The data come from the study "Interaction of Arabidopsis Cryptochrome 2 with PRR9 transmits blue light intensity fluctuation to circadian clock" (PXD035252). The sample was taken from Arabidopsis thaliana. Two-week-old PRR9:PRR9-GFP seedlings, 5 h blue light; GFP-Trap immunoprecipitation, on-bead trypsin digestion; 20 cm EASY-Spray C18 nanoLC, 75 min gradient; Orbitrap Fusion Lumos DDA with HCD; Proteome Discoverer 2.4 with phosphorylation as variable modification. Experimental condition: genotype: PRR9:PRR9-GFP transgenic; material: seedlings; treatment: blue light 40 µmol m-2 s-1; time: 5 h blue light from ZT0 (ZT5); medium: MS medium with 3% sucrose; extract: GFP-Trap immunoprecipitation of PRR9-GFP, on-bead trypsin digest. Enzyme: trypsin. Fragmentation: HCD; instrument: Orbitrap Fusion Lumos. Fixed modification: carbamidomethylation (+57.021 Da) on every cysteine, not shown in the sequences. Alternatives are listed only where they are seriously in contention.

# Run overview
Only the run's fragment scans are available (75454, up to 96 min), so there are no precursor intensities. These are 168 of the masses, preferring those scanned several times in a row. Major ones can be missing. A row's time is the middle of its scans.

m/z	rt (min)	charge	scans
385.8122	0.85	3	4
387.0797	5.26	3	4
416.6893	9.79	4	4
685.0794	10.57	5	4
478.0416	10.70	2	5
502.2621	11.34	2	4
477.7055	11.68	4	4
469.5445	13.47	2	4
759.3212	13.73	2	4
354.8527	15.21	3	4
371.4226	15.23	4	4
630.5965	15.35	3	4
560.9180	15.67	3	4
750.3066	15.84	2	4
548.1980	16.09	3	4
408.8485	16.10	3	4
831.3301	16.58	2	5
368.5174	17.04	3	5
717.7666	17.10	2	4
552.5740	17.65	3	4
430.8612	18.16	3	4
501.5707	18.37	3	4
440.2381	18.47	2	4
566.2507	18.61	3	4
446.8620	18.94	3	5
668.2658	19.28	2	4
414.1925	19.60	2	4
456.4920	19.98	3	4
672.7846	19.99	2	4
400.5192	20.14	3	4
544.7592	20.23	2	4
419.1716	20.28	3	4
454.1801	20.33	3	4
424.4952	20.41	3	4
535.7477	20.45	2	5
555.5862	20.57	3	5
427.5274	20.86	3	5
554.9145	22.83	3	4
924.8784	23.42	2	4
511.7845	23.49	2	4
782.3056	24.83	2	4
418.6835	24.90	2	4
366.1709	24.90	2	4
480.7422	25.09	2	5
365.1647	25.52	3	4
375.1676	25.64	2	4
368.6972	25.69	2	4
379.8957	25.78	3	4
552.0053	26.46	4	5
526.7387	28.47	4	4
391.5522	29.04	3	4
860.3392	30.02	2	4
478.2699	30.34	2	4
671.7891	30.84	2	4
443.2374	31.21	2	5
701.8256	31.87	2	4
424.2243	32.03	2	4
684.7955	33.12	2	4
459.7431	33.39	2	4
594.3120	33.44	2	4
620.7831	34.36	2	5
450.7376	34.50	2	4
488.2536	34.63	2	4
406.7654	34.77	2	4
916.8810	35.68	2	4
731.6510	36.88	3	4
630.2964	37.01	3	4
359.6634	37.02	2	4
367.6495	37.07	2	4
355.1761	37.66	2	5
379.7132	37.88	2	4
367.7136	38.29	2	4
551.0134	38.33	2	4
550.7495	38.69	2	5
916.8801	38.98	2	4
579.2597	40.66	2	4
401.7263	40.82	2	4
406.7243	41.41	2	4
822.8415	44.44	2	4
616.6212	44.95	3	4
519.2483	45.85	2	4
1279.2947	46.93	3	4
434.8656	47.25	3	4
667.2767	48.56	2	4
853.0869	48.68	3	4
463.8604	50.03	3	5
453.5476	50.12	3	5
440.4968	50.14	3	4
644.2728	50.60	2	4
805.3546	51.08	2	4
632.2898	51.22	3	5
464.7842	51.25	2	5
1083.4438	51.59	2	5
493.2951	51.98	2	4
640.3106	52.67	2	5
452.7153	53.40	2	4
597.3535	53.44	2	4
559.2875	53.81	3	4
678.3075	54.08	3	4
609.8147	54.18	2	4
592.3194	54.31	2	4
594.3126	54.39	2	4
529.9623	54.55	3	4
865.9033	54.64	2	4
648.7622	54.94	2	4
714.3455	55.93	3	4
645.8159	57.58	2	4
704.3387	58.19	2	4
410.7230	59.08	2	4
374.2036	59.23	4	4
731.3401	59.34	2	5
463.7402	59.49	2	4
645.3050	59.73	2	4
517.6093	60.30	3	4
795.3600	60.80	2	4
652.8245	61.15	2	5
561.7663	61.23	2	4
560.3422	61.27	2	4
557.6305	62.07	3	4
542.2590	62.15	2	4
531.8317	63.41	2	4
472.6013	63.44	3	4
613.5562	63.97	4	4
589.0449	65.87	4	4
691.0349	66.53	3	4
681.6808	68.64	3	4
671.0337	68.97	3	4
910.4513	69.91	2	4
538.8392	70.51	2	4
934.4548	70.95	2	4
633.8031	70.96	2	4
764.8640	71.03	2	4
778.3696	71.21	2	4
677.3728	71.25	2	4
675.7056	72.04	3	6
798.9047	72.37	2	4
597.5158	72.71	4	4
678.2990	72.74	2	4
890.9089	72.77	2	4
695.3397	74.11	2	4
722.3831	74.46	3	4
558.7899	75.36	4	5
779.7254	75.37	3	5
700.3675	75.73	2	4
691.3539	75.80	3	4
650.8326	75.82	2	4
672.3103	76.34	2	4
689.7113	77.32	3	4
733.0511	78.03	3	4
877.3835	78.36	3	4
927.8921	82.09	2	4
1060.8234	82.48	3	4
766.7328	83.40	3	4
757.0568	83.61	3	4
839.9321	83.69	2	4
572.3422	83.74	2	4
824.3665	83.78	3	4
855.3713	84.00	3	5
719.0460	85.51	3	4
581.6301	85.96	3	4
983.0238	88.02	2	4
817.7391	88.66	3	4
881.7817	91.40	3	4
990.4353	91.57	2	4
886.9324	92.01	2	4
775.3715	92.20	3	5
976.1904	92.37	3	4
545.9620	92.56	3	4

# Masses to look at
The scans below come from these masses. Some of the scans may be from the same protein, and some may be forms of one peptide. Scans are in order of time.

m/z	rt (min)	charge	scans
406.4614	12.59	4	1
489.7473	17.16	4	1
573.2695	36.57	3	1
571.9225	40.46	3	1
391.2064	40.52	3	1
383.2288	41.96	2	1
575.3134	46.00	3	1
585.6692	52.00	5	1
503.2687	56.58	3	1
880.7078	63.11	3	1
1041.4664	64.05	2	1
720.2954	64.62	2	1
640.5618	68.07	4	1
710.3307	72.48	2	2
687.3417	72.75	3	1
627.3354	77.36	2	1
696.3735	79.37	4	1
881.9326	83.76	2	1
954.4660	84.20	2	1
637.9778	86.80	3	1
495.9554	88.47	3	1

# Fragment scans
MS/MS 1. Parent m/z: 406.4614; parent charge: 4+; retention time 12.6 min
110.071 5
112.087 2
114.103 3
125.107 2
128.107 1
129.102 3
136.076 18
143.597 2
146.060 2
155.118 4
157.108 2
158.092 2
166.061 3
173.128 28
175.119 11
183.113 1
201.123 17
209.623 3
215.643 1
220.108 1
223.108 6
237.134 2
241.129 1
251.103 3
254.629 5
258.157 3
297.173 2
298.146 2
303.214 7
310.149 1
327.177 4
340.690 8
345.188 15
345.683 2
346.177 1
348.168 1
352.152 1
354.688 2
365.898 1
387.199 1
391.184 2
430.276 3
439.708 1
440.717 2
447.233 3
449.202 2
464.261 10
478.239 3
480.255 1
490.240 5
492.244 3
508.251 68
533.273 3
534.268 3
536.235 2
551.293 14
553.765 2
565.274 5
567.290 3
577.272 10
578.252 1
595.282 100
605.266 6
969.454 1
Fragment assignments: 175.119 y1 +R | 303.214 y2 +K | 209.623 y3^2 +D | 533.273 y4 +D | 237.134 b2 +VH | 595.282 b5 +EQT | 298.146 b5^2 | 440.717 b7^2 +RE | 157.108 y1-H2O | 158.092 y1-NH3 | 143.597 y2-NH3^2 | 348.168 b3-H2O | 577.272 b5-H2O | 578.252 b5-NH3 | 567.290 a5 | 387.199 internal-TRE | 110.071 immonium H | 112.087 immonium R-NH3
Putative peptide: VHEQTREPLDDKR
How sure: confident, 99%
Source protein: Pre-mRNA-splicing factor SYF2 (C24_LOCUS7879, A0A5S9WYU9)

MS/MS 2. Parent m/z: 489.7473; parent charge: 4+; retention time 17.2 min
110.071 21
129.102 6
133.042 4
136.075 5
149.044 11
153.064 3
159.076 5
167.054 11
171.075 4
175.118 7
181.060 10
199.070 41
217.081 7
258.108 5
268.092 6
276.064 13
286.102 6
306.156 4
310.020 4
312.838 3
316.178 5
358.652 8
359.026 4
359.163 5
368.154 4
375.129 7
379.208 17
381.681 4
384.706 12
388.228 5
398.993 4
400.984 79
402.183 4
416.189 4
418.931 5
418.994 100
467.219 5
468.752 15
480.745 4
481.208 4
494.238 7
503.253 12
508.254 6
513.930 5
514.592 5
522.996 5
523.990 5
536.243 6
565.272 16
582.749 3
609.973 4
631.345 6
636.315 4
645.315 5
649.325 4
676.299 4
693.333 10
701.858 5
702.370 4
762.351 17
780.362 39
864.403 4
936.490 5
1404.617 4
Fragment assignments: 175.118 y1 +R | 388.228 y3 +NV | 503.253 y4 +D | 631.345 y5 +K | 316.178 y5^2 | 384.706 y6^2 +H | 936.490 y8 +PA | 468.752 y8^2 | 312.838 y8^3 | 645.315 y11^2 +ESH | 701.858 y12^2 +L | 513.930 y13^3 +H | 217.081 b2 +ES | 636.315 y11-H2O^2 | 199.070 b2-H2O | 286.102 b3-H2O | 536.243 b5-H2O | 649.325 b6-H2O | 306.156 internal-HPA | 467.219 internal-HLES | 110.071 immonium H
Putative peptide: ESSLHLESHPAHKDNVR
How sure: confident, 99%
Source protein: Cyclin-T1-5 (CYCT1-5, Q9FKE6)

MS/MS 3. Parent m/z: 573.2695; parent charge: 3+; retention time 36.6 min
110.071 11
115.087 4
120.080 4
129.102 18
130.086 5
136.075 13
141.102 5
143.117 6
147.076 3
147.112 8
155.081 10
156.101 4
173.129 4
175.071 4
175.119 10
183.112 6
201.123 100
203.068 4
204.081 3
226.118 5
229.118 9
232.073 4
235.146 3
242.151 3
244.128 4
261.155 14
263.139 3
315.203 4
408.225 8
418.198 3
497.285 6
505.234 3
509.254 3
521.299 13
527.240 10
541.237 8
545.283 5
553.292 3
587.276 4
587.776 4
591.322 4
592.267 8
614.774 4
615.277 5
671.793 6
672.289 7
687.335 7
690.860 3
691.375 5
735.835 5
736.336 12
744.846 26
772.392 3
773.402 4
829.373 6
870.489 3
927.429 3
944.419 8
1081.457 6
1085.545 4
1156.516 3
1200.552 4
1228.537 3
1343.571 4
Fragment assignments: 147.112 y1 +K | 261.155 y2 +N | 408.225 y3 +F | 545.283 y4 +H | 587.276 y9^2 | 687.335 y11^2 +SI | 744.846 y12^2 +D | 229.118 b2 +DI | 129.102 y1-H2O | 130.086 y1-NH3 | 244.128 y2-NH3 | 927.429 y7-NH3 | 1156.516 y9-NH3 | 735.835 y12-H2O^2 | 736.336 y12-NH3^2 | 201.123 a2 | 175.071 internal-DS-CO | 203.068 internal-DS | 110.071 immonium H | 120.080 immonium F | 587.776 y9^2 13C
Putative peptide: DIDSINDRNEHFNK picked at isotope +1
How sure: confident, 99%
Source protein: Pre-mRNA-splicing factor SYF2 (C24_LOCUS7879, A0A5S9WYU9)

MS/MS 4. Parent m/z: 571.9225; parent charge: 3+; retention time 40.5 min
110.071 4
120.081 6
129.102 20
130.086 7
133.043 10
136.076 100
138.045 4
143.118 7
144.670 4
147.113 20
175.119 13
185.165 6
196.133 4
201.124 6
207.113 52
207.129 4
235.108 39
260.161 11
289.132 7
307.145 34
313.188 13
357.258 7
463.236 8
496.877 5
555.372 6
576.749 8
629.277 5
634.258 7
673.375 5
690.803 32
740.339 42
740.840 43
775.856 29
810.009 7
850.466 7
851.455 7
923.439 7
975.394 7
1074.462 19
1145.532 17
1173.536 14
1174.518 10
Fragment assignments: 147.113 y1 +K | 307.145 y2 +C | 463.236 y4 +GV | 576.749 y9^2 | 634.258 y10^2 +D | 690.803 y11^2 +I | 740.339 y12^2 +V | 775.856 y13^2 +A | 235.108 b2 +YA | 129.102 y1-H2O | 130.086 y1-NH3 | 1074.462 b9-NH3 | 207.113 a2 | 133.043 immonium C(cam) | 136.076 immonium Y | 740.840 y12^2 13C
Putative peptide: YAVIDRDEECGVCK
How sure: confident, 99%
Source protein: Vacuolar sorting protein 18 (VPS18, F4IDS7)

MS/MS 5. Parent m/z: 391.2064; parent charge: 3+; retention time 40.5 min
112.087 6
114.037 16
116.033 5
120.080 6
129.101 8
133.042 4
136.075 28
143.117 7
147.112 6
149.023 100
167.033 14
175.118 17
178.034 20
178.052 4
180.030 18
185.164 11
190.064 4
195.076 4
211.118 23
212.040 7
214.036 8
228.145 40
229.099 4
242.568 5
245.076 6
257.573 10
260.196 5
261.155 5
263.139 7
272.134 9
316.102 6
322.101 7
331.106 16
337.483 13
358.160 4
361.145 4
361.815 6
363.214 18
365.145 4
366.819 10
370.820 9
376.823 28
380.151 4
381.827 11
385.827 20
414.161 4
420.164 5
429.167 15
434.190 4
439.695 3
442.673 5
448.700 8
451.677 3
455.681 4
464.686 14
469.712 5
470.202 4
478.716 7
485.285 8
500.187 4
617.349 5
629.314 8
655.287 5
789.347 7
Fragment assignments: 175.118 y1 +R | 629.314 y5 | 789.347 y6 +C | 185.164 a2 | 112.087 immonium R-NH3 | 133.042 immonium C(cam) | 136.075 immonium Y
Putative peptide: LVAVCGPYHR
How sure: probable, 90%
Source protein: Protein REDUCED CHLOROPLAST COVERAGE 1 (REC1, F4HS99) (or a close relative)

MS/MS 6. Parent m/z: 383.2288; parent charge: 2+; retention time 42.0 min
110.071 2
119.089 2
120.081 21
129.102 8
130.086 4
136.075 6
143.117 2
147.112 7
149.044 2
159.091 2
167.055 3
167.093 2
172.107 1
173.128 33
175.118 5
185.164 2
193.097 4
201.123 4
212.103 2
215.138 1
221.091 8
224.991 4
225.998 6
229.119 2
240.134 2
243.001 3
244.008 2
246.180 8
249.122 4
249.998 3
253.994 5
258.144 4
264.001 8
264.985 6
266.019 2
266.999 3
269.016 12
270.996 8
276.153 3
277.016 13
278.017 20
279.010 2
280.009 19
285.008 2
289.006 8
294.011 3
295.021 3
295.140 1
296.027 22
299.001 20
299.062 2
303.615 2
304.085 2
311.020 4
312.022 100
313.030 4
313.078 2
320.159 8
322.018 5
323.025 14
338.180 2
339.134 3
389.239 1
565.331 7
Fragment assignments: 147.112 y1 +K | 246.180 y2 +V | 565.331 y5 +GYV | 201.123 b2 +SL | 258.144 b3 +G | 129.102 y1-H2O | 130.086 y1-NH3 | 240.134 b3-H2O | 173.128 a2 | 136.075 immonium Y
Putative peptide: SLGYVVK
How sure: likely, 80%
Source protein: Protein REDUCED CHLOROPLAST COVERAGE 1 (REC1, F4HS99), if the peptide is right

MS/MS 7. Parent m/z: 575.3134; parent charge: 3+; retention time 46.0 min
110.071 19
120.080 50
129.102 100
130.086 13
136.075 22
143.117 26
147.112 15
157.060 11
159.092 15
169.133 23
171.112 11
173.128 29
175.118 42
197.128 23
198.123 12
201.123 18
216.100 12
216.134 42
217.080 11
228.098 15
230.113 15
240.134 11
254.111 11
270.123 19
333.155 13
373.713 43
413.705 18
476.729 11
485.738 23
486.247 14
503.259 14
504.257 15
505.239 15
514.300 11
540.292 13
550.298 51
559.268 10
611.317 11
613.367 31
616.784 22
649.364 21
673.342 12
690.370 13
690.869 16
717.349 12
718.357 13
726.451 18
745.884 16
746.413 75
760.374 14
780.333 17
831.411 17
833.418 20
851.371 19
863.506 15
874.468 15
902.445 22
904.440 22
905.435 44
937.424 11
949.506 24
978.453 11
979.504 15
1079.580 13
Fragment assignments: 175.118 y1 +R | 514.300 y4 +EIP | 613.367 y5 +V | 726.451 y6 +L | 863.506 y7 +H | 1079.580 y9 +SE | 540.292 y9^2 | 690.370 y12^2 +SNV | 216.134 b2 +SK | 745.884 y13-NH3^2 | 198.123 b2-H2O | 110.071 immonium H | 690.869 y12^2 13C
Putative peptide: SKQSNVSEHLVEIPR picked at isotope +1
How sure: probable, 90%
Source protein: Protein REDUCED CHLOROPLAST COVERAGE 1 (REC1, F4HS99)

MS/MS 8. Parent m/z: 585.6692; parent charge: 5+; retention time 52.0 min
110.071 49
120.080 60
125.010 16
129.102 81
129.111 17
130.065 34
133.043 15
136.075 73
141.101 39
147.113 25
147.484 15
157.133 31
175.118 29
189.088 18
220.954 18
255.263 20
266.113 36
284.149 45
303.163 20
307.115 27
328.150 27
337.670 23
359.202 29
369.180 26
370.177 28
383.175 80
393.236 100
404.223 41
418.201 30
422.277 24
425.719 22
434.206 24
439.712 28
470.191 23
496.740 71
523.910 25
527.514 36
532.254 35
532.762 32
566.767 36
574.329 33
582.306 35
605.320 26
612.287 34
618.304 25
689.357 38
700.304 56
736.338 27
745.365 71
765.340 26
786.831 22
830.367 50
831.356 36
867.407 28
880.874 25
Fragment assignments: 147.113 y1 +K | 422.277 y3 +FK | 582.306 y4 +C | 745.365 y5 +Y | 700.304 y10^2 | 830.367 y12^2 +PY | 393.236 b3 +RVH | 605.320 b5 +PD | 303.163 b5^2 | 765.340 b6 +C | 383.175 b6^2 | 439.712 b7^2 +I | 496.740 b8^2 +N | 532.254 b9^2 +A | 129.102 y1-H2O | 120.080 b2-NH3^2 | 566.767 b10-H2O^2 | 110.071 immonium H | 133.043 immonium C(cam) | 136.075 immonium Y
Putative peptide: RVHPDCINASNPYHECVEYCFKK picked at isotope +1
How sure: confident, 98%
Source protein: Pre-mRNA-splicing factor SYF2 (C24_LOCUS7879, A0A5S9WYU9)

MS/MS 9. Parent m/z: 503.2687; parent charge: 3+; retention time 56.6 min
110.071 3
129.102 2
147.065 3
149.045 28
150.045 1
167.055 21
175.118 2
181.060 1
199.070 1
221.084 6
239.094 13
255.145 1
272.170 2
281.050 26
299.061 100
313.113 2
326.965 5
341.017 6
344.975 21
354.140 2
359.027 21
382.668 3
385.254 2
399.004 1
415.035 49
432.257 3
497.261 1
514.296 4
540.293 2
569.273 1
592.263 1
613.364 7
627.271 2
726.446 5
Fragment assignments: 175.118 y1 +R | 272.170 y2 +P | 385.254 y3 +I | 514.296 y4 +E | 613.364 y5 +V | 726.446 y6 +L | 432.257 y7^2 +H | 540.293 y9^2 +SE | 255.145 y2-NH3 | 199.070 b2-NH3 | 313.113 b3-NH3 | 627.271 b6-H2O | 382.668 b7-H2O^2 | 497.261 precursor-H2O^3 | 110.071 immonium H
Putative peptide: QSNVSEHLVEIPR
How sure: probable, 90%
Source protein: Protein REDUCED CHLOROPLAST COVERAGE 1 (REC1, F4HS99)

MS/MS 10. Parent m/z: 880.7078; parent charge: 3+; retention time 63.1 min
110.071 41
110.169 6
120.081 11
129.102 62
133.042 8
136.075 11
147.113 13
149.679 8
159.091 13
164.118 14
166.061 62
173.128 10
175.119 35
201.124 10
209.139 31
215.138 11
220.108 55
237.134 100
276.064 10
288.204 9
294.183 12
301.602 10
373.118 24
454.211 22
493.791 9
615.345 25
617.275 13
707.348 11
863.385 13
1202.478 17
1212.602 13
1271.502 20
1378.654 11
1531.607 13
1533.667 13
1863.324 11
Fragment assignments: 147.113 y1 +K | 294.183 y2 +F | 454.211 y3 +C | 617.275 y4 +Y | 1271.502 y9 | 237.134 b2 +VH | 129.102 y1-H2O | 209.139 a2 | 373.118 internal-PDC | 110.071 immonium H | 120.081 immonium F | 133.042 immonium C(cam) | 136.075 immonium Y
Putative peptide: VHPDCINASNPYHECVEYCFK picked at isotope +1
How sure: likely, 65%
Other contenders: VHPDCIN(+0.98)ASNPYHECVEYCFK [unlikely, 15%]; VHPDCINASN(+0.98)PYHECVEYCFK [unlikely, 5%]
The 1 Da shift has two readings: isotope or deamidation.
Source protein: Pre-mRNA-splicing factor SYF2 (C24_LOCUS7879, A0A5S9WYU9)

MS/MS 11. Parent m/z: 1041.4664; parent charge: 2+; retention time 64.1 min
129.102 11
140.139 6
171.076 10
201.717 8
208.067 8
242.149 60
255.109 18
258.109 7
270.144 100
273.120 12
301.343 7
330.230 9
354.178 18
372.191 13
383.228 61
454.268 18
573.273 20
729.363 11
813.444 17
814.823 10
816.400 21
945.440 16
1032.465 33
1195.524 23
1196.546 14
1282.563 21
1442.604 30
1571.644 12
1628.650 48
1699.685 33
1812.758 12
Fragment assignments: 573.273 y5 | 729.363 y7 +GV | 816.400 y8 +S | 945.440 y9 +E | 1032.465 y10 +S | 1195.524 y11 +Y | 1282.563 y12 +S | 1442.604 y13 +C | 1571.644 y14 +E | 1628.650 y15 +G | 814.823 y15^2 | 1699.685 y16 +A | 1812.758 y17 +L | 171.076 b2 +(+42.01)-AG | 270.144 b3 +V | 383.228 b4 +L | 454.268 b5 +A | 242.149 a3 | 258.109 internal-AGE
Putative peptide: (+42.01)-AGVLAGECSYSESGVSSHSR
How sure: confident, 99%
Source protein: Cyclin-T1-5 (CYCT1-5, Q9FKE6)

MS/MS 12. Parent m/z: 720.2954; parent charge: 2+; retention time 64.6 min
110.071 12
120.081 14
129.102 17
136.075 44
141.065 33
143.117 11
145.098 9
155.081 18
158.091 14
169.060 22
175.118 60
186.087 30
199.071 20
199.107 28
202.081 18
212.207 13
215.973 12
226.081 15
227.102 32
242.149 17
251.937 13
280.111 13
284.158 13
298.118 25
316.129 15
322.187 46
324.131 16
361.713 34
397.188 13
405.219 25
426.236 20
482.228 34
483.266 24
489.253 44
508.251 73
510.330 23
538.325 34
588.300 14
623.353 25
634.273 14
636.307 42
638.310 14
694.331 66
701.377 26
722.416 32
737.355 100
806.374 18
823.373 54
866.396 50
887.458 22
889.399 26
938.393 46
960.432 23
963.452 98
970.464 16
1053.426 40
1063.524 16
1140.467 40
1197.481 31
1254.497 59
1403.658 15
Fragment assignments: 175.118 y1 +R | 322.187 y2 +F | 508.251 y4 +GE | 694.331 y5 +W | 823.373 y6 +E | 938.393 y7 +D | 1053.426 y8 +D | 1140.467 y9 +S | 1197.481 y10 +G | 1254.497 y11 +G | 186.087 b2 +AN | 169.060 b2-NH3 | 226.081 b3-NH3 | 158.091 a2 | 202.081 internal-GGS | 120.081 immonium F
Putative peptide: ANGGSDDEWGEFR
How sure: confident, 99%
Source protein: Dynamin-related protein 3A (DRP3A, Q8S944)

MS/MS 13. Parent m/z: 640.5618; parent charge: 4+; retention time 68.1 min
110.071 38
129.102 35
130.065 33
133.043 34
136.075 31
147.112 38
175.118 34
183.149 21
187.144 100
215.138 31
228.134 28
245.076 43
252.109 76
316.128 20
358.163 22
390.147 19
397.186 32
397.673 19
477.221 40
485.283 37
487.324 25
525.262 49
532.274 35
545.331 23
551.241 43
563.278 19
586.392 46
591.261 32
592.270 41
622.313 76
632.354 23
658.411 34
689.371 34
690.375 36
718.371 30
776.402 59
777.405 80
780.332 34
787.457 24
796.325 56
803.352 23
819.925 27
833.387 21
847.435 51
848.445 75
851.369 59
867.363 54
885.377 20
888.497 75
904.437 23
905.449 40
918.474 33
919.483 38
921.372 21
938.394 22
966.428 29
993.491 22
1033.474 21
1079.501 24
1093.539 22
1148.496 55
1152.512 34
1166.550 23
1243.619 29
Fragment assignments: 147.112 y1 +K | 487.324 y4 +QIV | 586.392 y5 +V | 776.402 y13^2 | 819.925 y14^2 +S | 252.109 b2 +HN | 477.221 b4 +PQ | 591.261 b5 +N | 129.102 y1-H2O | 110.071 immonium H | 133.043 immonium C(cam)
Putative peptide: HNPQNCGLSQHLEDEDVVQIVK
How sure: probable, 90%
Source protein: Developmentally-regulated G-protein 1 (DRG1, Q9LQK0)

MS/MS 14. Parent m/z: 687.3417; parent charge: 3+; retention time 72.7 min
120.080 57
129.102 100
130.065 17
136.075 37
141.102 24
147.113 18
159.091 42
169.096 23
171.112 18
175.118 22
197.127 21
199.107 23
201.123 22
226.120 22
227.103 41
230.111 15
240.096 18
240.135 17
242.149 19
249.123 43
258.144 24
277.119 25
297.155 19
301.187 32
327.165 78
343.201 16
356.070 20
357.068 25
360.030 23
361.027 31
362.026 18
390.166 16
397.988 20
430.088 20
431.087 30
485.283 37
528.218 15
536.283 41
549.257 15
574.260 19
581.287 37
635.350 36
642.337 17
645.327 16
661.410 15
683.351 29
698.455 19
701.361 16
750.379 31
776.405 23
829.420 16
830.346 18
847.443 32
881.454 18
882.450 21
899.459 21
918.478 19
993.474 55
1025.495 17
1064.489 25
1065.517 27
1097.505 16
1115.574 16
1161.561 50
Fragment assignments: 147.113 y1 +K | 536.283 y4 +FNQ | 635.350 y5 +V | 750.379 y6 +D | 993.474 y8 +GW | 1161.561 y10 +PA | 581.287 y10^2 | 701.361 b5 | 899.459 b7 +PT | 129.102 y1-H2O | 258.144 y2-NH3 | 683.351 b5-H2O | 881.454 b7-H2O | 226.120 internal-PAG | 327.165 internal-TPAG | 120.080 immonium F | 159.091 immonium W
Putative peptide: KWEKEPTPAGWDVFNQK
How sure: probable, 90%
Source protein: Pre-mRNA-splicing factor SYF2 (C24_LOCUS7879, A0A5S9WYU9)

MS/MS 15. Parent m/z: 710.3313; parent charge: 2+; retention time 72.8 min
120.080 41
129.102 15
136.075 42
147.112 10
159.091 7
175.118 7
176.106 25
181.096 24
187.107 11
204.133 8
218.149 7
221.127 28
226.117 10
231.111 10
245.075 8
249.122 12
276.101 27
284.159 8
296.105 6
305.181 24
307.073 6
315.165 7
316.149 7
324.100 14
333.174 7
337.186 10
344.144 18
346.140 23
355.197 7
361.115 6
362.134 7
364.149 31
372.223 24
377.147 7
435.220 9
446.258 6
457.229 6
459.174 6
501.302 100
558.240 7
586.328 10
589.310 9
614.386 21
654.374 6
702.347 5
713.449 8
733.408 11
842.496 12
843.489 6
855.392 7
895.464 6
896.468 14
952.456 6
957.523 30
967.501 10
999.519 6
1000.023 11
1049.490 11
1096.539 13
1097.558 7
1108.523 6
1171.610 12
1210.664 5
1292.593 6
Fragment assignments: 147.112 y1 +K | 204.133 y2 +G | 333.174 y3 +E | 446.258 y4 +L | 733.408 y7 +SSL | 896.468 y8 +Y | 967.501 y9 +A | 1096.539 y10 +E | 324.100 b2 +YC | 129.102 y1-H2O | 187.107 y2-NH3 | 315.165 y3-H2O | 316.149 y3-NH3 | 296.105 a2 | 136.075 immonium Y
Putative peptide: YCEAYSSLLEGK
How sure: probable, 90%
Source protein: Dynamin-related protein 3A (DRP3A, Q8S944)
Likely co-fragmented peptide: FTDVDEVIPVSAK/2 at m/z 710.37, with 218.149 y2 | 249.122 b2 | 305.181 y3 | 364.149 b3 | 501.302 y5 | 614.386 y6 | 713.449 y7 | 842.496 y8 | 957.523 y9 | 1171.610 y11

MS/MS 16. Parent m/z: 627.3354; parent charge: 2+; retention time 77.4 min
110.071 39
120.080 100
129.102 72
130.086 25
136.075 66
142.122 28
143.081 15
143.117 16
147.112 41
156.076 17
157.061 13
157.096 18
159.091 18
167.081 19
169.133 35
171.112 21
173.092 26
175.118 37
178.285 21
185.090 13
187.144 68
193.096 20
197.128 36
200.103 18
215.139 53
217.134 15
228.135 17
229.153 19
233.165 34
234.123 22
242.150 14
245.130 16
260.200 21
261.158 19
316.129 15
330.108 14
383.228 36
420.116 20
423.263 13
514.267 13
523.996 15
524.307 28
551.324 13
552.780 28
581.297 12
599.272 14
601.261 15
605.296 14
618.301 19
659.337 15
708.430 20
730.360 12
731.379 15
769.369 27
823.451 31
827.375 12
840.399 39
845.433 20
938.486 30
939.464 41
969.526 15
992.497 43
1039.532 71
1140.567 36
Fragment assignments: 147.112 y1 +K | 260.200 y2 +L | 423.263 y3 +Y | 524.307 y4 +T | 708.430 y6 +AL | 823.451 y7 +D | 938.486 y8 +D | 1039.532 y9 +T | 1140.567 y10 +T | 215.139 b2 +LT | 730.360 b7 | 129.102 y1-H2O | 130.086 y1-NH3 | 197.128 b2-H2O | 599.272 b6-H2O | 187.144 a2 | 136.075 immonium Y
Putative peptide: LTTDDALTYLK
How sure: confident, 99%
Source protein: Paired amphipathic helix protein Sin3-like 2 (SNL2, Q9LFQ3)

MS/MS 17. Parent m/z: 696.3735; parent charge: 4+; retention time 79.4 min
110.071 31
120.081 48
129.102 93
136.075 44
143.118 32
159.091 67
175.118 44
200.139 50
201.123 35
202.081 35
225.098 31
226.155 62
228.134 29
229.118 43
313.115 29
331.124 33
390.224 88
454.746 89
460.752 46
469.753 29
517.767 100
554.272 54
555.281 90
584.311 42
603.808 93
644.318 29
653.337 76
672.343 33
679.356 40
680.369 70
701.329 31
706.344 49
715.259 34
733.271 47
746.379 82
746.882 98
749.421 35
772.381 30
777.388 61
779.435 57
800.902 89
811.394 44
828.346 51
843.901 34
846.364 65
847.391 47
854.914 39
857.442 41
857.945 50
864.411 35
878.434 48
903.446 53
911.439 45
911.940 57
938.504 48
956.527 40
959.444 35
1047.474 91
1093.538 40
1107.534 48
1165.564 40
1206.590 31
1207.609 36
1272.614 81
Fragment assignments: 175.118 y1 +R | 706.344 y6 | 1047.474 y9 +PED | 1272.614 y11 +PK | 772.381 y14^2 +GTI | 800.902 y15^2 +G | 857.442 y16^2 +I | 584.311 b5 | 956.527 b9 | 680.369 b6-NH3 | 938.504 b9-H2O | 469.753 b9-H2O^2 | 228.134 internal-IGG | 120.081 immonium F | 857.945 y16^2 13C
Putative peptide: ARQEVLGTTIIGGTIPKPEDAPESFR
How sure: probable, 90%
Source protein: DNA-directed RNA polymerase subunit beta (rpoB, P50546)

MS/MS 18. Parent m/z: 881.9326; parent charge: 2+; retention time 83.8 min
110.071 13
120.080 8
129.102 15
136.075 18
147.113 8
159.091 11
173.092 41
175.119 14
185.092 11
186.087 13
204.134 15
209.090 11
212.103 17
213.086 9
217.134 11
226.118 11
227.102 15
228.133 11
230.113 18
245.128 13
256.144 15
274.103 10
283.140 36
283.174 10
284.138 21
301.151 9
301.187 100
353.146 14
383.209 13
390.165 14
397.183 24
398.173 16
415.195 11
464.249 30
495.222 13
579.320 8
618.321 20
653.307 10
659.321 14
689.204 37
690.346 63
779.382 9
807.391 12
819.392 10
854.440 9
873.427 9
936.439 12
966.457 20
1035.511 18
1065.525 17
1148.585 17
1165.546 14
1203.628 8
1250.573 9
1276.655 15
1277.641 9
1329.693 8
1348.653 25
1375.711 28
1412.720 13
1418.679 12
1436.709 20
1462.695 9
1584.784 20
Fragment assignments: 147.113 y1 +K | 204.134 y2 +G | 301.187 y3 +P | 464.249 y4 +Y | 690.346 y6 +PE | 819.392 y7 +E | 966.457 y8 +F | 1065.525 y9 +V | 1348.653 y11 +PW | 1462.695 y12 +N | 230.113 b2 +QT | 301.151 b3 +A | 415.195 b4 +N | 129.102 y1-H2O | 283.174 y3-H2O | 212.103 b2-H2O | 213.086 b2-NH3 | 283.140 b3-H2O | 397.183 b4-H2O | 495.222 b5-NH3 | 779.382 b7-H2O | 173.092 internal-TA | 186.087 internal-AN | 209.090 internal-EP-H2O | 227.102 internal-EP | 256.144 internal-PW-CO | 284.138 internal-PW | 383.209 internal-PWV | 390.165 internal-PEY | 659.321 internal-PWVFE | 120.080 immonium F | 136.075 immonium Y | 159.091 immonium W
Putative peptide: QTANPWVFEPEYPGK
How sure: probable, 90%
Source protein: DNA-directed RNA polymerase subunit beta (rpoB, P50546)

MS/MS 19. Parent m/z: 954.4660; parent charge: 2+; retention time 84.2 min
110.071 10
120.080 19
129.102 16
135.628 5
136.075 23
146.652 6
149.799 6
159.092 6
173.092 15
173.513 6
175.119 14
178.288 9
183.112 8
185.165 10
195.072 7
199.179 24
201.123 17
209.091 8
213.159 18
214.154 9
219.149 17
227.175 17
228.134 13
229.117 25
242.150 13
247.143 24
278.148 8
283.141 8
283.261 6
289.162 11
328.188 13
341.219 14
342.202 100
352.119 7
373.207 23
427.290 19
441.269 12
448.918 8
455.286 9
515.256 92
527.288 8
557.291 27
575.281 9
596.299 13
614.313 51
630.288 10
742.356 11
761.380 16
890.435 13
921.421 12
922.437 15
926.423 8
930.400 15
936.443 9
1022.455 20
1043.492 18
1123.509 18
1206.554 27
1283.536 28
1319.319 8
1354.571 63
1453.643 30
Fragment assignments: 373.207 y3 +PEK | 557.291 y5 +PS | 614.313 y6 +G | 761.380 y7 +F | 1022.455 y9 +TC | 1123.509 y10 +T | 1283.536 y11 +C | 1354.571 y12 +A | 1453.643 y13 +V | 227.175 b2 +LL | 342.202 b3 +D | 455.286 b4 +I | 129.102 y1-H2O | 596.299 y6-H2O | 199.179 a2 | 427.290 a4 | 185.165 internal-IV-CO | 201.123 internal-LD-CO | 213.159 internal-IV | 229.117 internal-LD | 328.188 internal-DIV | 441.269 internal-LDIV | 120.080 immonium F
Putative peptide: LLDIVACTTCFGPSPEK
How sure: confident, 99%
Source protein: Protein REDUCED CHLOROPLAST COVERAGE 1 (REC1, F4HS99)

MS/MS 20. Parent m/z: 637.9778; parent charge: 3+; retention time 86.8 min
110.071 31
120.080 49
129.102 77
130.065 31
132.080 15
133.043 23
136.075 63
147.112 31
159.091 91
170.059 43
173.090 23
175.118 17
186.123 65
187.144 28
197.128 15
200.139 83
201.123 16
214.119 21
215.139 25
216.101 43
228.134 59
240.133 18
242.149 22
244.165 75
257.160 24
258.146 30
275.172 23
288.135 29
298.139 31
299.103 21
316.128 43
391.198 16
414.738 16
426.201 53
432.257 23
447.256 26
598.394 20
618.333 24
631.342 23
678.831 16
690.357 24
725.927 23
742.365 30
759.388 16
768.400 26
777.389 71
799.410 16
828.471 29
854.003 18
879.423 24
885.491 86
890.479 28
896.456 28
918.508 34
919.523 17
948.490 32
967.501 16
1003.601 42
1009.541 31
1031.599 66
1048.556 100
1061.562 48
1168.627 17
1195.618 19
Fragment assignments: 147.112 y1 +K | 275.172 y2 +Q | 631.342 y5 +LQD | 768.400 y6 +H | 896.456 y7 +Q | 1009.541 y8 +I | 1195.618 y9 +W | 742.365 y12^2 +GAC | 316.128 b2 +WE | 129.102 y1-H2O | 257.160 y2-H2O | 258.146 y2-NH3 | 879.423 y7-NH3 | 288.135 a2 | 242.149 internal-LGA | 110.071 immonium H | 133.043 immonium C(cam) | 159.091 immonium W
Putative peptide: WELGACWIQHLQDQK
How sure: confident, 99%
Source protein: Protein REDUCED CHLOROPLAST COVERAGE 1 (REC1, F4HS99)

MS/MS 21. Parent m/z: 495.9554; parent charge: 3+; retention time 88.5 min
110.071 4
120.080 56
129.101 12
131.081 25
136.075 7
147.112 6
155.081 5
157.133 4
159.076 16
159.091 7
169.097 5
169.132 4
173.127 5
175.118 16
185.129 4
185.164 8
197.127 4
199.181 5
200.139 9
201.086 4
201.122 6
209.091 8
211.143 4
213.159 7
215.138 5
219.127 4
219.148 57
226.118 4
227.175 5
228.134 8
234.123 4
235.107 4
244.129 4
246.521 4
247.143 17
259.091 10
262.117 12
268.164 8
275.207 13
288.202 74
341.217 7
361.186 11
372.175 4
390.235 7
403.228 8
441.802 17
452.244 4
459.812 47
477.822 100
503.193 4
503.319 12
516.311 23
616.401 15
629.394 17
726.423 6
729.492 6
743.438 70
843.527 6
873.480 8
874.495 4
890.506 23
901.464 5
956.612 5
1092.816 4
Fragment assignments: 147.112 y1 +K | 275.207 y2 +K | 390.235 y3 +D | 503.319 y4 +I | 616.401 y5 +I | 729.492 y6 +I | 843.527 y7 +N | 956.612 y8 +L | 159.076 b2 +SA | 129.101 y1-H2O | 131.081 a2
Putative peptide: SAEELLNIIIDKK
How sure: probable, 90%
Source protein: Paired amphipathic helix protein Sin3-like 2 (SNL2, Q9LFQ3)
Likely co-fragmented peptide: VFNLLDIR/2 at m/z 495.29, with 175.118 y1 | 247.143 b2 | 288.202 y2 | 361.186 b3 | 403.228 y3 | 516.311 y4 | 629.394 y5 | 743.438 y6 | 890.506 y7

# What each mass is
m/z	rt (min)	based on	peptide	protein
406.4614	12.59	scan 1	VHEQTREPLDDKR	Pre-mRNA-splicing factor SYF2 (A0A5S9WYU9)
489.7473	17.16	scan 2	ESSLHLESHPAHKDNVR	CYCT1-5
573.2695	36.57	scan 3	DIDSINDRNEHFNK picked at isotope +1	Pre-mRNA-splicing factor SYF2 (A0A5S9WYU9)
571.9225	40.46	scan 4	YAVIDRDEECGVCK	VPS18
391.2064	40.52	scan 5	LVAVCGPYHR	REC1 (or a close relative)
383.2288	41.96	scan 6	SLGYVVK (uncertain)	REC1, if the peptide is right
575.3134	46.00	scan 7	SKQSNVSEHLVEIPR picked at isotope +1	REC1
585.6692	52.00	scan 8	RVHPDCINASNPYHECVEYCFKK picked at isotope +1	Pre-mRNA-splicing factor SYF2 (A0A5S9WYU9)
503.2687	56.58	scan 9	QSNVSEHLVEIPR	REC1
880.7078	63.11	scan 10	VHPDCINASNPYHECVEYCFK picked at isotope +1 (uncertain)	Pre-mRNA-splicing factor SYF2 (A0A5S9WYU9)
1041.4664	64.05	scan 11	(+42.01)-AGVLAGECSYSESGVSSHSR	CYCT1-5
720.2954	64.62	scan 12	ANGGSDDEWGEFR	DRP3A
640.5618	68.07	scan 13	HNPQNCGLSQHLEDEDVVQIVK	DRG1
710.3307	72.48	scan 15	YCEAYSSLLEGK	DRP3A
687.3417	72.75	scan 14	KWEKEPTPAGWDVFNQK	Pre-mRNA-splicing factor SYF2 (A0A5S9WYU9)
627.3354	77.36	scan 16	LTTDDALTYLK	SNL2
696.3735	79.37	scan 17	ARQEVLGTTIIGGTIPKPEDAPESFR	rpoB
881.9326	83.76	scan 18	QTANPWVFEPEYPGK	rpoB
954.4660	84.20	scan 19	LLDIVACTTCFGPSPEK	REC1
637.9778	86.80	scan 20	WELGACWIQHLQDQK	REC1
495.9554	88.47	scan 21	SAEELLNIIIDKK	SNL2

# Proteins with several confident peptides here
- Scans 1, 3, 8, 10 and 14: 5 peptides of Pre-mRNA-splicing factor SYF2 (C24_LOCUS7879, A0A5S9WYU9). These scans cover residues 22-44, 62-74, 182-198 and 276-289 of its 314 residues.
- Scans 2 and 11: 2 peptides of Cyclin-T1-5 (CYCT1-5, Q9FKE6). These scans cover residues 2-21 and 360-376 of its 579 residues.
- Scans 5, 7, 9, 19 and 20: 5 peptides of Protein REDUCED CHLOROPLAST COVERAGE 1 (REC1, F4HS99). These scans cover residues 111-127, 552-566, 910-919 and 1163-1177 of its 1797 residues. 1 of the peptides could also come from a close relative. Scan 6 may belong here too.
- Scans 12 and 15: 2 peptides of Dynamin-related protein 3A (DRP3A, Q8S944). These scans cover residues 108-120 and 371-382 of its 808 residues.
- Scans 16 and 21: 2 peptides of Paired amphipathic helix protein Sin3-like 2 (SNL2, Q9LFQ3). These scans cover residues 48-58 and 544-556 of its 1367 residues.
- Scans 17 and 18: 2 peptides of DNA-directed RNA polymerase subunit beta (rpoB, P50546). These scans cover residues 912-926 and 1017-1042 of its 1072 residues.